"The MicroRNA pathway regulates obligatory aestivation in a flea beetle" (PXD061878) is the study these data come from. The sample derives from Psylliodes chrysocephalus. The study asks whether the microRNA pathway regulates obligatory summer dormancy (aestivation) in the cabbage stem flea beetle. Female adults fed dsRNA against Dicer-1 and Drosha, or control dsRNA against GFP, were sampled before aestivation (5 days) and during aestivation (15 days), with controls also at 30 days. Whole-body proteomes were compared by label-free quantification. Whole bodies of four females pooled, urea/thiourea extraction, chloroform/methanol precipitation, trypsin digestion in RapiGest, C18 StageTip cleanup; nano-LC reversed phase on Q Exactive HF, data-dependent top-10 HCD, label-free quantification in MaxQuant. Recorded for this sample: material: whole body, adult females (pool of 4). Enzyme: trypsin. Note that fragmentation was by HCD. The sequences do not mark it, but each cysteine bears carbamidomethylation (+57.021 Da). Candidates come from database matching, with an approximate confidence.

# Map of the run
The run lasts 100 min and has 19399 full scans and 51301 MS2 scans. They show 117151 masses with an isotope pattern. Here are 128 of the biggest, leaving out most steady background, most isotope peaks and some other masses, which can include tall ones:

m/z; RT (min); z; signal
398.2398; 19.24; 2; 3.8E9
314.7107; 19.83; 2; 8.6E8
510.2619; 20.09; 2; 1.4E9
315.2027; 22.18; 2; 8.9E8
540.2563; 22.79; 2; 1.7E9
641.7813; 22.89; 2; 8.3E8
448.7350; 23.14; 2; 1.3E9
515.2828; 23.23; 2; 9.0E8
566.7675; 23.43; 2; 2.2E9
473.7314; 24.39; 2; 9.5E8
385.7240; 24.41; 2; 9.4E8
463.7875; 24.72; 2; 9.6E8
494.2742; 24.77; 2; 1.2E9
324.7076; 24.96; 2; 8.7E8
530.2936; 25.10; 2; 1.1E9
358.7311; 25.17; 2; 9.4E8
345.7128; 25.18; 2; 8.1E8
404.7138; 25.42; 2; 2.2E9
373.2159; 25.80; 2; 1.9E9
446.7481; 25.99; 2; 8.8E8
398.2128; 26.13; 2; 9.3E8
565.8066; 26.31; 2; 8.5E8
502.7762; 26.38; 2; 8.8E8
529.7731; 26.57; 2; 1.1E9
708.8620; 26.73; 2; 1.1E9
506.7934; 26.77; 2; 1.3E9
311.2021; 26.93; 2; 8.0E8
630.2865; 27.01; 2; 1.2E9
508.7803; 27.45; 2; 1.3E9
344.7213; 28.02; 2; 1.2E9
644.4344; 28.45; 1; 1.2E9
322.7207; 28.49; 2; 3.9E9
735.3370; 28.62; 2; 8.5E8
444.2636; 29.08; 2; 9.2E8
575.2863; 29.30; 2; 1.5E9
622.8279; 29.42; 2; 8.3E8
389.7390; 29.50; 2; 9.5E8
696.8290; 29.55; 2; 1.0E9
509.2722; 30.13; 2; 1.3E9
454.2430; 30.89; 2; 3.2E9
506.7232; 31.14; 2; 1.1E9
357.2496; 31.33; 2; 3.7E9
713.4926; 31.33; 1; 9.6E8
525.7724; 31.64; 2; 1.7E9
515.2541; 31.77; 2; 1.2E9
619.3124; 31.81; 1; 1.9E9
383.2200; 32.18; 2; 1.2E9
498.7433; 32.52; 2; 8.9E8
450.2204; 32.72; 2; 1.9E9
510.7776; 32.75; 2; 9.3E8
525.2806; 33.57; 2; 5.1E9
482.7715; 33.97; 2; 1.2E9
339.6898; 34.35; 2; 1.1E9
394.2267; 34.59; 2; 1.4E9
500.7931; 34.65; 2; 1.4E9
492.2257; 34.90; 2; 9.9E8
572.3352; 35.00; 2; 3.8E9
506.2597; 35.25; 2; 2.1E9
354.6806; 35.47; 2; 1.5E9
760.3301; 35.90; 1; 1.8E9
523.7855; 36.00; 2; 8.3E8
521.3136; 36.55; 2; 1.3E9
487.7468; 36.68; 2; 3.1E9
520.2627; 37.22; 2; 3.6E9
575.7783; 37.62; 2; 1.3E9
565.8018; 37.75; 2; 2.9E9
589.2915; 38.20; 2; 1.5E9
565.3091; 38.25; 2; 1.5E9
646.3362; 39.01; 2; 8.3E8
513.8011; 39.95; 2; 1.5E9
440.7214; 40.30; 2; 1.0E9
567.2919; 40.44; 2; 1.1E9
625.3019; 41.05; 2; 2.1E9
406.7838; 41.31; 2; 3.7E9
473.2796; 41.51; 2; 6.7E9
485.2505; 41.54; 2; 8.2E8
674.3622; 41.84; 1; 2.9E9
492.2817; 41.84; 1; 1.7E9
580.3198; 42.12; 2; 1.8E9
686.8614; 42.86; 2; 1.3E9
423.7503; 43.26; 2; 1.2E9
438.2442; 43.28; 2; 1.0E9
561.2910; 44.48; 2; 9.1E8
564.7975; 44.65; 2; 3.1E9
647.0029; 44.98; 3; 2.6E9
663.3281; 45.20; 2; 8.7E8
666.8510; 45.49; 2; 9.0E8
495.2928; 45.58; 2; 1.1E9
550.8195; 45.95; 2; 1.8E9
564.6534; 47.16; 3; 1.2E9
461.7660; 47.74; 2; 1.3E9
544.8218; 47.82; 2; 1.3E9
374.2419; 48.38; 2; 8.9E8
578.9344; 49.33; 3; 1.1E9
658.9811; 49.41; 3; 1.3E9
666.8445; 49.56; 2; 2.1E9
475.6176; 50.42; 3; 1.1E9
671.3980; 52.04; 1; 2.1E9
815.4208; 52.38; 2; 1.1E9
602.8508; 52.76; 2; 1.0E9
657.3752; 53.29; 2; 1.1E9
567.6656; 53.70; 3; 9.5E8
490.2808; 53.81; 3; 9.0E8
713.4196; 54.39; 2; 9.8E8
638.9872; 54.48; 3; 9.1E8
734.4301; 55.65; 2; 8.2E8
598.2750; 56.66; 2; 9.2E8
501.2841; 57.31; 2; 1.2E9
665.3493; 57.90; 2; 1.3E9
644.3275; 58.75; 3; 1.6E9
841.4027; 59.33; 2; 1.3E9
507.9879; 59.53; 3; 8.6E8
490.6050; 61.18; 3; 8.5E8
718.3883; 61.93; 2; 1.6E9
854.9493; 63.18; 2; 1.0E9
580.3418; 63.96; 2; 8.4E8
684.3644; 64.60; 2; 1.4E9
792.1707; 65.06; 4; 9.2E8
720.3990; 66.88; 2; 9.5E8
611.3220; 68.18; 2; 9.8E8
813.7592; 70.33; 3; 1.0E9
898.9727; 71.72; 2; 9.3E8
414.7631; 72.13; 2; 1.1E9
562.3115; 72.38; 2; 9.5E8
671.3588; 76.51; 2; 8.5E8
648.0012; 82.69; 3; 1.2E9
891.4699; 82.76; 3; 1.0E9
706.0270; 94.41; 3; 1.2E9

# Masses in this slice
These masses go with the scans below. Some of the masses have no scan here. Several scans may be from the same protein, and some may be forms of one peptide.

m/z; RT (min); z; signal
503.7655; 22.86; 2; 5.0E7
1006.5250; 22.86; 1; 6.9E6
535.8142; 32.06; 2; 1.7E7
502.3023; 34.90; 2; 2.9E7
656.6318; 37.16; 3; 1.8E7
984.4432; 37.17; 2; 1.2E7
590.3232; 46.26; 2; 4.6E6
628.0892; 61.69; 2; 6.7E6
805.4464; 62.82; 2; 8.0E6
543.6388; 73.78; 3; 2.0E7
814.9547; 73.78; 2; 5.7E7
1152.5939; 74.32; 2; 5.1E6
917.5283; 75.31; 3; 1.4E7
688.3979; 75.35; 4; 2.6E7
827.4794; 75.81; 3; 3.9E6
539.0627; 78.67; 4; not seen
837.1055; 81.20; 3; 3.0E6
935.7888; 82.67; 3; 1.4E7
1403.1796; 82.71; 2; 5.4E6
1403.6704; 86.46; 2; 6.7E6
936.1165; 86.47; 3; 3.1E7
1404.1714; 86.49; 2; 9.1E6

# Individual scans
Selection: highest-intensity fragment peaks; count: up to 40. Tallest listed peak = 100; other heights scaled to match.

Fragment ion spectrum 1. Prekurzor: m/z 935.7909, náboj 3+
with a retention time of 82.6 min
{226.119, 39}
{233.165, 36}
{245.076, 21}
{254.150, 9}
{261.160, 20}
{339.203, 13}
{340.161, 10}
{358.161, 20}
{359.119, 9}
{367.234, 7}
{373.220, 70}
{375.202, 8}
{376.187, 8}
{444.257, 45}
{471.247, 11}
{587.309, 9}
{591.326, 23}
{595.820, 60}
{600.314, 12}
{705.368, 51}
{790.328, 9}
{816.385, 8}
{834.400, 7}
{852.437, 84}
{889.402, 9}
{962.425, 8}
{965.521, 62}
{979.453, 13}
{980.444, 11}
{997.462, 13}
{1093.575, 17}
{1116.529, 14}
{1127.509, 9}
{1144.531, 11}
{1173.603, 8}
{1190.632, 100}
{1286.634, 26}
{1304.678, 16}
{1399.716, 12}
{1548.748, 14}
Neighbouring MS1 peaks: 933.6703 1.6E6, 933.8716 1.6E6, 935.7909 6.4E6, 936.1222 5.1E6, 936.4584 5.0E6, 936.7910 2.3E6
Candidates:
1. FLNGSVDTYFIDENPQLFNFAPTR, probability 99%
Source protein: Pyruvate carboxylase (PSYICH_LOCUS11609, A0A9P0CYZ9)
Annotation: internal-PQ 226.12; a2 233.17; internal-DE 245.08; b2 261.16; internal-PQL 339.20; internal-NPQ 340.16; internal-IDE 358.16; internal-DEN 359.12; y3 373.22; b3 375.20; internal-FID 376.19; y4 444.26; y10-17^2 587.31; y5 591.33; y10^2 595.82; b6-18 600.31; y6 705.37; b8-18 816.39; b8 834.40; y7 852.44; y8 965.52; b9-18 979.45; b9-17 980.44; b9 997.46; y9 1093.58; b10-17 1127.51; b10 1144.53; y10-17 1173.60; y10 1190.63; y11 1304.68; y13 1548.75

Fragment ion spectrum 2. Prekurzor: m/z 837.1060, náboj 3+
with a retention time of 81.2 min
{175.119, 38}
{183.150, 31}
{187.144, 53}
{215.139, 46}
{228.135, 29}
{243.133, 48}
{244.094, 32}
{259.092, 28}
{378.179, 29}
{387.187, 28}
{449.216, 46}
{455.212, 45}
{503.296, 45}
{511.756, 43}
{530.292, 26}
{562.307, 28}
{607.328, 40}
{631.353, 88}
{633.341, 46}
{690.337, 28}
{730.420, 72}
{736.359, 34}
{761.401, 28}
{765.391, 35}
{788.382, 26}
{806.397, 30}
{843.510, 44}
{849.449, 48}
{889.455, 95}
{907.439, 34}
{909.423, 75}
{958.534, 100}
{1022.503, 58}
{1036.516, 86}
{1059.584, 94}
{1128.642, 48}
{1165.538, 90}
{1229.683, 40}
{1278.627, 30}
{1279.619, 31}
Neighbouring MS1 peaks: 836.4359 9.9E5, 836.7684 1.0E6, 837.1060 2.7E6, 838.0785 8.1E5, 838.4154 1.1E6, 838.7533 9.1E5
Candidates:
1. LQ(+0.98)VEHTVTEEITGIDLVQSQIR, probability 90%
Source protein: Pyruvate carboxylase (PSYICH_LOCUS11609, A0A9P0CYZ9)
Annotation: y1 175.12; a2 215.14; b2 243.13; internal-TGID 387.19; y4 503.30; y5 631.35; y6 730.42; y7 843.51; y8 958.53; y10 1128.64; y11 1229.68

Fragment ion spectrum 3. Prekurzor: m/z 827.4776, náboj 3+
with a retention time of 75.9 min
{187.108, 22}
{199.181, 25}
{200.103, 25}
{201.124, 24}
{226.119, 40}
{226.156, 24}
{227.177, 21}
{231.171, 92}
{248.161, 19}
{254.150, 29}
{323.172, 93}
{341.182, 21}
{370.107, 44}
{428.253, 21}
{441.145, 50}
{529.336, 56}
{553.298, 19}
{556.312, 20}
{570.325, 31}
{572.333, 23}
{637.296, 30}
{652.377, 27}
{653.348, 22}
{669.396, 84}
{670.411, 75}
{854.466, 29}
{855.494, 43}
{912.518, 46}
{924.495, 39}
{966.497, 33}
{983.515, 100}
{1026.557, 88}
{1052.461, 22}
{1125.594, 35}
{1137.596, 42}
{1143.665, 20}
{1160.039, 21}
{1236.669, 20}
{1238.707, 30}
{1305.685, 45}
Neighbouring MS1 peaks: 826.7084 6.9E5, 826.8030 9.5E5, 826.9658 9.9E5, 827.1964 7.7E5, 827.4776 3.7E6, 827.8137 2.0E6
Candidates:
1. AQKLLNYLAQVLVNGPQTPLATK, probability 90%
Source protein: Pyruvate carboxylase (PSYICH_LOCUS11609, A0A9P0CYZ9)
Annotation: b2 200.10; y2 248.16; y8^2 428.25; y5 529.34; b10^2 572.33; y13^2 669.40; y8 855.49; y9 912.52; y10 1026.56; b10 1143.67; y12 1238.71

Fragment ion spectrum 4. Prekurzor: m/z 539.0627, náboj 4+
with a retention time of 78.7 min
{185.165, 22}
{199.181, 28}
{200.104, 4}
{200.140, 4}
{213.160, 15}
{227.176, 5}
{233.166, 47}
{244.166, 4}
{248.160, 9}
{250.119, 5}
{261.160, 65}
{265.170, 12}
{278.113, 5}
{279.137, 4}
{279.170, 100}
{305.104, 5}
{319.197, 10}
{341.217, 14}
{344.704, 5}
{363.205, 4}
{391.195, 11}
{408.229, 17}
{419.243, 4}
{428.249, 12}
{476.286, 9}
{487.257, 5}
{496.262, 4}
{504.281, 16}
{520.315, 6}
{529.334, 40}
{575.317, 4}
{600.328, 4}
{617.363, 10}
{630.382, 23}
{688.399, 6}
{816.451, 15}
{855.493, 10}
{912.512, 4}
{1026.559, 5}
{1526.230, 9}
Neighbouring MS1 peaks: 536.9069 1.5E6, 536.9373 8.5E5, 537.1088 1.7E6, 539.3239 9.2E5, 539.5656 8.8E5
Relative to scan 3, the neutral mass is about 327.19 Da lighter. Shared peaks include that scan's y2, y5, y8, y8^2, y9 and y10.
Candidates:
1. LLNYLAQVLVNGPQTPLATK, probability 99%
Source protein: Pyruvate carboxylase (PSYICH_LOCUS11609, A0A9P0CYZ9)
Annotation: a2 199.18; b2 227.18; y2 248.16; y5^2 265.17; y3 319.20; b3 341.22; internal-LNY 391.20; y8-18^2 419.24; y8^2 428.25; a4 476.29; b4-17 487.26; b4 504.28; y5 529.33; b5 617.36; y6 630.38; b6 688.40; b7 816.45; y8 855.49; y9 912.51; y10 1026.56

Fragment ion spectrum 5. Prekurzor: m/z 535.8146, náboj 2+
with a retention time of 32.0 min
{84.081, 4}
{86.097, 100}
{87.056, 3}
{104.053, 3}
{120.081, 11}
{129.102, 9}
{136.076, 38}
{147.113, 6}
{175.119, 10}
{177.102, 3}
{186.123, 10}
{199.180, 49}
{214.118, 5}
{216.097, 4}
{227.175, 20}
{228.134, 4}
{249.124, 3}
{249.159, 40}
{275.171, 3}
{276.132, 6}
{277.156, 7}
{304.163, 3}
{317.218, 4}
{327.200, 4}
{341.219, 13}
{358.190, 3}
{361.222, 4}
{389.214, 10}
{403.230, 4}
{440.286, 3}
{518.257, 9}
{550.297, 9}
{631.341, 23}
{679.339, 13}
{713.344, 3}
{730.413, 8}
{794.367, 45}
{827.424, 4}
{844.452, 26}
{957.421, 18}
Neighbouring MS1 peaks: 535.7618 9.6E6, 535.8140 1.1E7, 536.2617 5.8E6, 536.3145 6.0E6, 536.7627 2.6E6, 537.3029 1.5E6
Candidates:
1. LLNVLENQK, probability 99%
Source protein: Pyruvate carboxylase (PSYICH_LOCUS11609, A0A9P0CYZ9)
Annotation: imm. K-17 84.08; imm. L/I 86.10; imm. N 87.06; y1-18 129.10; y1 147.11; internal-NV-28 186.12; a2 199.18; internal-NV 214.12; b2 227.18; internal-LN 228.13; y2 275.17; internal-LNV 327.20; b3 341.22; y3 389.21; b4 440.29; y4 518.26; y5 631.34; y6 730.41; y7-17 827.42; y7 844.45

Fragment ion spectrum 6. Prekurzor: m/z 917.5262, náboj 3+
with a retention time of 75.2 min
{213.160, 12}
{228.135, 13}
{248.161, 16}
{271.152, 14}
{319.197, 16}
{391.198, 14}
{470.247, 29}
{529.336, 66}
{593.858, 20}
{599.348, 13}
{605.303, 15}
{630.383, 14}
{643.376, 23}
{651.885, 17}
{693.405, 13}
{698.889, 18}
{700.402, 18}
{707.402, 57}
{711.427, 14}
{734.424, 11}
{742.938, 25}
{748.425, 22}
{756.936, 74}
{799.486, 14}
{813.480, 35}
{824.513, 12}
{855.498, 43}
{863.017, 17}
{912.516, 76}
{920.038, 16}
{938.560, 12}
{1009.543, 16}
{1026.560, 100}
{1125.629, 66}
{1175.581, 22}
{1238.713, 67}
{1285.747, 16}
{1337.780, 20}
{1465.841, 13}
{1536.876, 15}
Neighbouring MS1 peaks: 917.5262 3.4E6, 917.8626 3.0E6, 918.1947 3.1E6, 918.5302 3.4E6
Compared with scan 3, the neutral mass is about 270.15 Da heavier. Recurring here: that scan's y2, y5, y8, y9, y10 and y12. Moved by the same mass, divided by the ion's charge: that scan's b2 to 470.25 (b4 here), b10^2 to 707.40 (b12^2 here).
Candidates:
1. NRAQKLLNYLAQVLVNGPQTPLATK, probability 99%
Source protein: Pyruvate carboxylase (PSYICH_LOCUS11609, A0A9P0CYZ9)
Annotation: internal-VL 213.16; internal-LN 228.14; y2 248.16; b2 271.15; y3 319.20; internal-LNY 391.20; b4 470.25; y5 529.34; b10-17^2 599.35; y6 630.38; b11^2 643.38; b12-17^2 698.89; b12^2 707.40; b6 711.43; b13-17^2 748.43; b13^2 756.94; b14^2 813.48; b7 824.51; y8 855.50; b15^2 863.02; y9 912.52; b16^2 920.04; b8 938.56; y10 1026.56; y11 1125.63; y12 1238.71; b11 1285.75; y13 1337.78; y14 1465.84; y15 1536.88

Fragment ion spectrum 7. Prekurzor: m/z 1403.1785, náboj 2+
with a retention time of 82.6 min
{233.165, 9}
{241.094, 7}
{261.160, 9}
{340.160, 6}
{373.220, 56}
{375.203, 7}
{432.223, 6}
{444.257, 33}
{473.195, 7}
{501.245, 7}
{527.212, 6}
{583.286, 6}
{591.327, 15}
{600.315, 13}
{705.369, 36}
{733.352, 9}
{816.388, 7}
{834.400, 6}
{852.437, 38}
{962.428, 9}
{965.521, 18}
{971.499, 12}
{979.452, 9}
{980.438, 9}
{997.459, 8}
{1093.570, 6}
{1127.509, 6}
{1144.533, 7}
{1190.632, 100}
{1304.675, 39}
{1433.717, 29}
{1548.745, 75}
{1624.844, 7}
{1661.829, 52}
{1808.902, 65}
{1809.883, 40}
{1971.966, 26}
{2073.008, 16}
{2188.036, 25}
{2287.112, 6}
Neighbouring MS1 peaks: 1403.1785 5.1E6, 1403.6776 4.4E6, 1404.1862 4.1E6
Same neutral mass as scan 1, at another charge and at about the same time. Recurring here: that scan's y5, y6, y7, y8, y9, y10, y11 and y13.
Candidates:
1. FLNGSVDTYFIDENPQLFNFAPTR, probability 99%
Source protein: Pyruvate carboxylase (PSYICH_LOCUS11609, A0A9P0CYZ9)
Annotation: a2 233.17; b2 261.16; internal-NPQ 340.16; y3 373.22; b3 375.20; b4 432.22; y4 444.26; b5-18 501.25; internal-DTYF 527.21; y5 591.33; b6-18 600.32; y6 705.37; b7 733.35; b8-18 816.39; b8 834.40; y7 852.44; y8 965.52; b9-18 979.45; b9-17 980.44; b9 997.46; y9 1093.57; b10-17 1127.51; b10 1144.53; y10 1190.63; y11 1304.68; y12 1433.72; y13 1548.75; y14 1661.83; y15 1808.90; y16 1971.97; y17 2073.01; y18 2188.04; y19 2287.11

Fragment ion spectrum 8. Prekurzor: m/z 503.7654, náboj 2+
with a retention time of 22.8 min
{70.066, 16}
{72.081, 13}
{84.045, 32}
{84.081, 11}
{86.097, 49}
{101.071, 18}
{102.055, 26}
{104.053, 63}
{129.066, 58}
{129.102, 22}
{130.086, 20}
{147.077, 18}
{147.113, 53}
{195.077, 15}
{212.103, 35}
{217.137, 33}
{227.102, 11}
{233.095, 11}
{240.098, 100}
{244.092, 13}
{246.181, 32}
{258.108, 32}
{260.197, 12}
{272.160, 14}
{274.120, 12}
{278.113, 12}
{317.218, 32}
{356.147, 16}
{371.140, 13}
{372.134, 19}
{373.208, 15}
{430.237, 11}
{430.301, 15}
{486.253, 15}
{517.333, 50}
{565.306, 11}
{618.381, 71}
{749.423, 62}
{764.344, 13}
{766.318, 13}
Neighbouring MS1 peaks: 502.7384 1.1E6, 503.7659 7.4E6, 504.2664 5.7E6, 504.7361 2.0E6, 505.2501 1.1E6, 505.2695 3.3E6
Candidates:
1. EQMTSLAVK, probability 99%
Source protein: Pyruvate carboxylase (PSYICH_LOCUS11609, A0A9P0CYZ9)
Annotation: imm. V 72.08; imm. E-18 84.05; imm. K-17 84.08; imm. L/I 86.10; imm. Q 101.07; a1 102.06; imm. M 104.05; y1-18 129.10; y1-17 130.09; y1 147.11; internal-MT 233.10; b2-18 240.10; y2 246.18; b2 258.11; internal-SLA 272.16; y3 317.22; b3-18 371.14; internal-TSLA 373.21; y8-18^2 430.24; y4 430.30; y5 517.33; y6 618.38; y7 749.42

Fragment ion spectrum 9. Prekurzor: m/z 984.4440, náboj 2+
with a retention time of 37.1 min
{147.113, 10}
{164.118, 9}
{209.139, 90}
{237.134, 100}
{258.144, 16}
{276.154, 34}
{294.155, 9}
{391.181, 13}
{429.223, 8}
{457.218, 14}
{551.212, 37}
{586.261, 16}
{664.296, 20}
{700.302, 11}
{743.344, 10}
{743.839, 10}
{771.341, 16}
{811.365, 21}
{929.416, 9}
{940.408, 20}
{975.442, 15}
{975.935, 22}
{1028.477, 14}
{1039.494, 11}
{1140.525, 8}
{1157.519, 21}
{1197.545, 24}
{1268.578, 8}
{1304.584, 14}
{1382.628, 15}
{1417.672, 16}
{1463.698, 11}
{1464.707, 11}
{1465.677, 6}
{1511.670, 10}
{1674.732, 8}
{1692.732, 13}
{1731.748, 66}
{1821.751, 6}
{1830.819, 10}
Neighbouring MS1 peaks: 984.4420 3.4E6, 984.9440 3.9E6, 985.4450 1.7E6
Candidates:
1. HVGYENAGTVEFLCDEK, probability 99%
Source protein: Pyruvate carboxylase (PSYICH_LOCUS11609, A0A9P0CYZ9)
Annotation: y1 147.11; a2 209.14; b2 237.13; y2-18 258.14; y2 276.15; b3 294.16; y3 391.18; a4 429.22; b4 457.22; y4 551.21; b5 586.26; y5 664.30; b6 700.30; a7 743.34; b7 771.34; y6 811.37; b9 929.42; y7 940.41; precursor-18^2 975.44; precursor-17^2 975.94; b10 1028.48; y9 1140.53; b11 1157.52; y10 1197.55; y11 1268.58; b12 1304.58; y12 1382.63; b13 1417.67; y13 1511.67; y14 1674.73; b15 1692.73; y15 1731.75; y16 1830.82

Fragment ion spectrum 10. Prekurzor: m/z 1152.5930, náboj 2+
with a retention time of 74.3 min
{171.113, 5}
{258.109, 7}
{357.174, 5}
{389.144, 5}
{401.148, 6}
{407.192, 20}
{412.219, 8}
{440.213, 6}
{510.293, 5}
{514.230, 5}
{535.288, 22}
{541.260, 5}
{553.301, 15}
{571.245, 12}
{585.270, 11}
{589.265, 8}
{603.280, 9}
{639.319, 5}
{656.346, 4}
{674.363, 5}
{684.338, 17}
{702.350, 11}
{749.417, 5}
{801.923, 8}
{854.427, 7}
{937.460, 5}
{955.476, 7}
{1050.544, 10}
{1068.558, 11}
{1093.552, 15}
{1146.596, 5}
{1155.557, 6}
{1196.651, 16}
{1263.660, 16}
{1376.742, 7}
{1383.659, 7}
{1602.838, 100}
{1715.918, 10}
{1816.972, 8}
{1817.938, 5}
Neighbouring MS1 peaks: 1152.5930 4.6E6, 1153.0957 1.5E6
Candidates:
1. VAEGMTLPELGISQETIKPSGF, probability 99%
Source protein: Pyruvate carboxylase (PSYICH_LOCUS11609, A0A9P0CYZ9)
Annotation: b2 171.11; internal-QE 258.11; b4 357.17; y4 407.19; internal-PELGI 510.29; y5 535.29; b6 589.27; b7-18 684.34; b7 702.35; y7 749.42; y15^2 801.92; y10 1093.55; y12 1263.66; y13 1376.74; y15 1602.84; y16 1715.92; y17 1816.97

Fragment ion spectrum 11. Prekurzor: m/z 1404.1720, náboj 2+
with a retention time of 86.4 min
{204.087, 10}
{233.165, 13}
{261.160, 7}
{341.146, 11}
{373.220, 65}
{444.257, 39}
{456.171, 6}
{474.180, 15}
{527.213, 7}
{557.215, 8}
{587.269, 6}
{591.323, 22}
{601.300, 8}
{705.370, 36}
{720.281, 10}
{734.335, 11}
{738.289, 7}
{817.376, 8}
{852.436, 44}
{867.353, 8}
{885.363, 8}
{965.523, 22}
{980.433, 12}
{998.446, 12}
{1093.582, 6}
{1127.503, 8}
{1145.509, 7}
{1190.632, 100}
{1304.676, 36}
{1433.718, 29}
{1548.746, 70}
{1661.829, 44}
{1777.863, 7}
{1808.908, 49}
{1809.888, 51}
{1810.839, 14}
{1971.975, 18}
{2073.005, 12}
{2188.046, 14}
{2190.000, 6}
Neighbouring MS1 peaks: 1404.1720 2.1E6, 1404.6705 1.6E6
Candidates:
1. FLN(+0.98)GSVDTYFIDENPQLFNFAPTR via the M+1 peak, probability 90%
Source protein: Pyruvate carboxylase (PSYICH_LOCUS11609, A0A9P0CYZ9)
Annotation: a2 233.17; b2 261.16; internal-ENP 341.15; y3 373.22; y4 444.26; internal-DENP 456.17; internal-DTYF 527.21; y5 591.32; b6-18 601.30; y6 705.37; b7 734.34; b8-18 817.38; y7 852.44; y8 965.52; b9-18 980.43; b9 998.45; y9 1093.58; b10-18 1127.50; b10 1145.51; y10 1190.63; y11 1304.68; y12 1433.72; y13 1548.75; y14 1661.83; y15 1808.91; y16 1971.98; y17 2073.01; y18 2188.05

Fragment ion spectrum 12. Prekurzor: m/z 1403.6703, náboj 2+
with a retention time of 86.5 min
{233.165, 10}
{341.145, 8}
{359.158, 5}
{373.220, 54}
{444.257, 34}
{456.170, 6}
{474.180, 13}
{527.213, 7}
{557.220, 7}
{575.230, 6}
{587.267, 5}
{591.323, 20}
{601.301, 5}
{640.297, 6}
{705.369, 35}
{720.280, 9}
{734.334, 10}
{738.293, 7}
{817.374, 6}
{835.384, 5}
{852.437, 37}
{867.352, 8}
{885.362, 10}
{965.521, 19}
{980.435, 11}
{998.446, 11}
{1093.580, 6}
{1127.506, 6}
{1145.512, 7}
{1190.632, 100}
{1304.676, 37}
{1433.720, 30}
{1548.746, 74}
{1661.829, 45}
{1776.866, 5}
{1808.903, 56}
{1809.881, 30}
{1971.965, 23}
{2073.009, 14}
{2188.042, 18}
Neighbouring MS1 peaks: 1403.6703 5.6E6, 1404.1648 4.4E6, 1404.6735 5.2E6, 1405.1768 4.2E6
Compared with scan 1, this peptide measures about 0.98 Da heavier. Recurring here: scan 1's y5, y6, y7, y8, y9, y10, y11 and y13. Shifted by that mass: that scan's b8 to 835.38, b9 to 998.45, b10 to 1145.51.
Candidates:
1. FLN(+0.98)GSVDTYFIDENPQLFNFAPTR, probability 90%
Source protein: Pyruvate carboxylase (PSYICH_LOCUS11609, A0A9P0CYZ9)
Annotation: a2 233.17; internal-ENP 341.15; b3-17 359.16; y3 373.22; y4 444.26; internal-DENP 456.17; internal-DTYF 527.21; y5 591.32; b6-18 601.30; y6 705.37; b7 734.33; b8-18 817.37; b8 835.38; y7 852.44; y8 965.52; b9-18 980.44; b9 998.45; y9 1093.58; b10-18 1127.51; b10 1145.51; y10 1190.63; y11 1304.68; y12 1433.72; y13 1548.75; y14 1661.83; y15 1808.90; y16 1971.97; y17 2073.01; y18 2188.04

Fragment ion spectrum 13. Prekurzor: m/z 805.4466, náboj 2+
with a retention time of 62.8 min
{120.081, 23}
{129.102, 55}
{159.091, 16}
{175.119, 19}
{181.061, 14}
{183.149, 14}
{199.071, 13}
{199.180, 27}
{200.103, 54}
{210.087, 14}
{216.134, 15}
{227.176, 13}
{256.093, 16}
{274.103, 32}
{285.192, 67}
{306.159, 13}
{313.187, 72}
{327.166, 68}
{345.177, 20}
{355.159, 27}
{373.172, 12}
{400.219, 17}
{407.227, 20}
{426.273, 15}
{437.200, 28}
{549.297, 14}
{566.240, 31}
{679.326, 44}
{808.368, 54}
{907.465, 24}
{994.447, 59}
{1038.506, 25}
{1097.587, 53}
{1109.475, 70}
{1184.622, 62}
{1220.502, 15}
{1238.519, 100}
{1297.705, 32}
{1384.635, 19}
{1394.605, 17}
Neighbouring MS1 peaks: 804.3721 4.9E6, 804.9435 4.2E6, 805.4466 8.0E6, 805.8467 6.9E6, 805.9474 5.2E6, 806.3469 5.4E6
Candidates:
1. AGAIISPYYDSLLVK, probability 90%
Source protein: Pyruvate carboxylase (PSYICH_LOCUS11609, A0A9P0CYZ9)
Annotation: y1-18 129.10; b3 200.10; a4 285.19; b4 313.19; b5 426.27; y9^2 549.30; y9 1097.59; y10 1184.62; y11 1297.71

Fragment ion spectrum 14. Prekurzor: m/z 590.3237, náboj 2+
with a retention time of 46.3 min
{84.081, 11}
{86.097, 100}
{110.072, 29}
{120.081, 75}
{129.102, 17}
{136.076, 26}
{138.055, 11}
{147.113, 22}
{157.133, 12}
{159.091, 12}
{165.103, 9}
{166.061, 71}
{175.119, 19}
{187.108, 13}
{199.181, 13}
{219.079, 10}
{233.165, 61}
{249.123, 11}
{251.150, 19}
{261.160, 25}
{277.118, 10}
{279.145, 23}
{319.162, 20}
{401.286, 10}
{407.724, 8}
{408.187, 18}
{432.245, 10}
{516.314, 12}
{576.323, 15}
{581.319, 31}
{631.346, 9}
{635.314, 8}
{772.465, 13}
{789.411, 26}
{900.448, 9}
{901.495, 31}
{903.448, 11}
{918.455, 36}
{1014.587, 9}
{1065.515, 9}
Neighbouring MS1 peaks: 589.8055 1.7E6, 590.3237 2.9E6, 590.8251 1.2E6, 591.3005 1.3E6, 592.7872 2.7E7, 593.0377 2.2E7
Candidates:
1. (+27.99)-HIEVQLLGDK, probability 90%
Source protein: Pyruvate carboxylase (PSYICH_LOCUS11609, A0A9P0CYZ9)
Annotation: imm. K-17 84.08; imm. L/I 86.10; imm. H 110.07; y1-18 129.10; y1 147.11; b1 166.06; a2 251.15; b2 279.15; y3 319.16; b3 408.19; y4 432.25; precursor-18^2 581.32; b5 635.31; y8 901.50; y9 1014.59

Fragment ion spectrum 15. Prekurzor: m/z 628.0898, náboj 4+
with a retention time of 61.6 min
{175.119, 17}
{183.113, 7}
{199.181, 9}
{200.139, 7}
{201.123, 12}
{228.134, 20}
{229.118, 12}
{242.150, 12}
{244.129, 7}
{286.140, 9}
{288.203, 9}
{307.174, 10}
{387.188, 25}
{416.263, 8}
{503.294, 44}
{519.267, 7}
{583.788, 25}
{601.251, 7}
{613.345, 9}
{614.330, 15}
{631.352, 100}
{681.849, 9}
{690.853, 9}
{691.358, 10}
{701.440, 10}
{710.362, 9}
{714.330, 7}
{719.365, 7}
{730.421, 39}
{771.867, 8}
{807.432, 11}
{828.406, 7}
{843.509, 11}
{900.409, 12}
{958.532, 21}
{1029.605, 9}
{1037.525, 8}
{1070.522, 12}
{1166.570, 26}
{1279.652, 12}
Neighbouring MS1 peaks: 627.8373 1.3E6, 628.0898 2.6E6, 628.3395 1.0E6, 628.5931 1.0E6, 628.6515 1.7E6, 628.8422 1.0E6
Candidates:
1. LQVEHTVTEEITGIDLVQSQIR via the M+1 peak, probability 99%
Source protein: Pyruvate carboxylase (PSYICH_LOCUS11609, A0A9P0CYZ9)
Annotation: y1 175.12; internal-TV-18 183.11; internal-QV-28 200.14; internal-TV 201.12; internal-QV 228.13; internal-VE 229.12; b2 242.15; internal-GID 286.14; y2 288.20; y5-18^2 307.17; internal-TGID 387.19; y3 416.26; y4 503.29; b9^2 519.27; b10^2 583.79; y5-18 613.35; y5-17 614.33; y5 631.35; b12-18^2 681.85; b12^2 690.85; b12^2 M+1 691.36; b13-18^2 710.36; b13^2 719.37; y6 730.42; b7 807.43; y7 843.51; y8 958.53; b9 1037.53; b10 1166.57; b11 1279.65

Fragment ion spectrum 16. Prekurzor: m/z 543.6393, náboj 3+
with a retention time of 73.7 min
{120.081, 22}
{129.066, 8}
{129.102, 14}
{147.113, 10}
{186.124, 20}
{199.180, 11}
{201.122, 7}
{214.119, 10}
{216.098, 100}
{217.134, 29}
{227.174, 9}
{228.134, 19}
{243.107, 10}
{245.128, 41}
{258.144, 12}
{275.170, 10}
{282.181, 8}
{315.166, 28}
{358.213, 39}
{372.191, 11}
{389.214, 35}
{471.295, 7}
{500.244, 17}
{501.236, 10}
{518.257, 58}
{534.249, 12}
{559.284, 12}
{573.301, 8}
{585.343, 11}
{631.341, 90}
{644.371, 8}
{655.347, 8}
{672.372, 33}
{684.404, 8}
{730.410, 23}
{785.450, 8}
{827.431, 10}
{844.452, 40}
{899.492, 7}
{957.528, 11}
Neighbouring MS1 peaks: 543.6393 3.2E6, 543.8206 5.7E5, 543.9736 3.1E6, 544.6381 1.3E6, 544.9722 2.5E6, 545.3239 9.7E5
Compared with scan 5, the neutral mass is about 558.28 Da heavier. The peaks in common include that scan's y1, y2, y3, y4, y5, y6 and y7. Moved by the same mass: scan 5's b2 to 785.45 (b7 here), b3 to 899.49 (b8 here).
Candidates:
1. TNVPFLLNVLENQK, probability 99%
Source protein: Pyruvate carboxylase (PSYICH_LOCUS11609, A0A9P0CYZ9)
Annotation: imm. F 120.08; y1-18 129.10; y1 147.11; internal-NV-28 186.12; internal-LL-28 199.18; internal-NV 214.12; b2 216.10; internal-PF-28 217.13; internal-LL 227.17; internal-LN 228.13; internal-NQ 243.11; internal-PF 245.13; y2-17 258.14; y2 275.17; b3 315.17; internal-PFL 358.21; y3-17 372.19; y3 389.21; internal-PFLL 471.30; y4-18 500.24; y4 518.26; b5 559.28; internal-PFLLN 585.34; y5 631.34; b6-17 655.35; b6 672.37; internal-PFLLNV 684.40; y6 730.41; b7 785.45; y7-17 827.43; y7 844.45; b8 899.49; y8 957.53

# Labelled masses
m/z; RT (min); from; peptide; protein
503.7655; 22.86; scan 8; EQMTSLAVK; Pyruvate carboxylase (A0A9P0CYZ9)
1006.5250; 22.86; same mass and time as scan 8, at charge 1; EQMTSLAVK; Pyruvate carboxylase (A0A9P0CYZ9)
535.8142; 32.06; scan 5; LLNVLENQK; Pyruvate carboxylase (A0A9P0CYZ9)
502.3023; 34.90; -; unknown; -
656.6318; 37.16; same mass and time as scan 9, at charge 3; HVGYENAGTVEFLCDEK; Pyruvate carboxylase (A0A9P0CYZ9)
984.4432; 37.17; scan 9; HVGYENAGTVEFLCDEK; Pyruvate carboxylase (A0A9P0CYZ9)
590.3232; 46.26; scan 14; (+27.99)-HIEVQLLGDK; Pyruvate carboxylase (A0A9P0CYZ9)
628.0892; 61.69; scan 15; LQVEHTVTEEITGIDLVQSQIR via the M+1 peak; Pyruvate carboxylase (A0A9P0CYZ9)
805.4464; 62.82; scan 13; AGAIISPYYDSLLVK; Pyruvate carboxylase (A0A9P0CYZ9)
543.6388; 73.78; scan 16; TNVPFLLNVLENQK; Pyruvate carboxylase (A0A9P0CYZ9)
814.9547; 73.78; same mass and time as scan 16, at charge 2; TNVPFLLNVLENQK; Pyruvate carboxylase (A0A9P0CYZ9)
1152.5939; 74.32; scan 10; VAEGMTLPELGISQETIKPSGF; Pyruvate carboxylase (A0A9P0CYZ9)
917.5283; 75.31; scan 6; NRAQKLLNYLAQVLVNGPQTPLATK; Pyruvate carboxylase (A0A9P0CYZ9)
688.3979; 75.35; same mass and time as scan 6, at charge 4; NRAQKLLNYLAQVLVNGPQTPLATK; Pyruvate carboxylase (A0A9P0CYZ9)
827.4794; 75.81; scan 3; AQKLLNYLAQVLVNGPQTPLATK; Pyruvate carboxylase (A0A9P0CYZ9)
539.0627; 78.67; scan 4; LLNYLAQVLVNGPQTPLATK; Pyruvate carboxylase (A0A9P0CYZ9)
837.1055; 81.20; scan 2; LQ(+0.98)VEHTVTEEITGIDLVQSQIR; Pyruvate carboxylase (A0A9P0CYZ9)
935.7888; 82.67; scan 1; FLNGSVDTYFIDENPQLFNFAPTR; Pyruvate carboxylase (A0A9P0CYZ9)
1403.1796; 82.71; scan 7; FLNGSVDTYFIDENPQLFNFAPTR; Pyruvate carboxylase (A0A9P0CYZ9)
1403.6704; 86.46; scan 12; FLN(+0.98)GSVDTYFIDENPQLFNFAPTR; Pyruvate carboxylase (A0A9P0CYZ9)
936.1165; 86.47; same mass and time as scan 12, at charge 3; FLN(+0.98)GSVDTYFIDENPQLFNFAPTR; Pyruvate carboxylase (A0A9P0CYZ9)
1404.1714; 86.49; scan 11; FLN(+0.98)GSVDTYFIDENPQLFNFAPTR via the M+1 peak; Pyruvate carboxylase (A0A9P0CYZ9)

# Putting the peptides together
- Scans 1, 2, 3, 4, 5, 6, 7, 8, 9, 10, 11, 12, 13, 14, 15 and 16: 12 peptides of Pyruvate carboxylase (PSYICH_LOCUS11609, A0A9P0CYZ9). These scans cover residues 238-247, 283-291, 295-311, 323-366, 408-422 and 451-513 of its 1184 residues.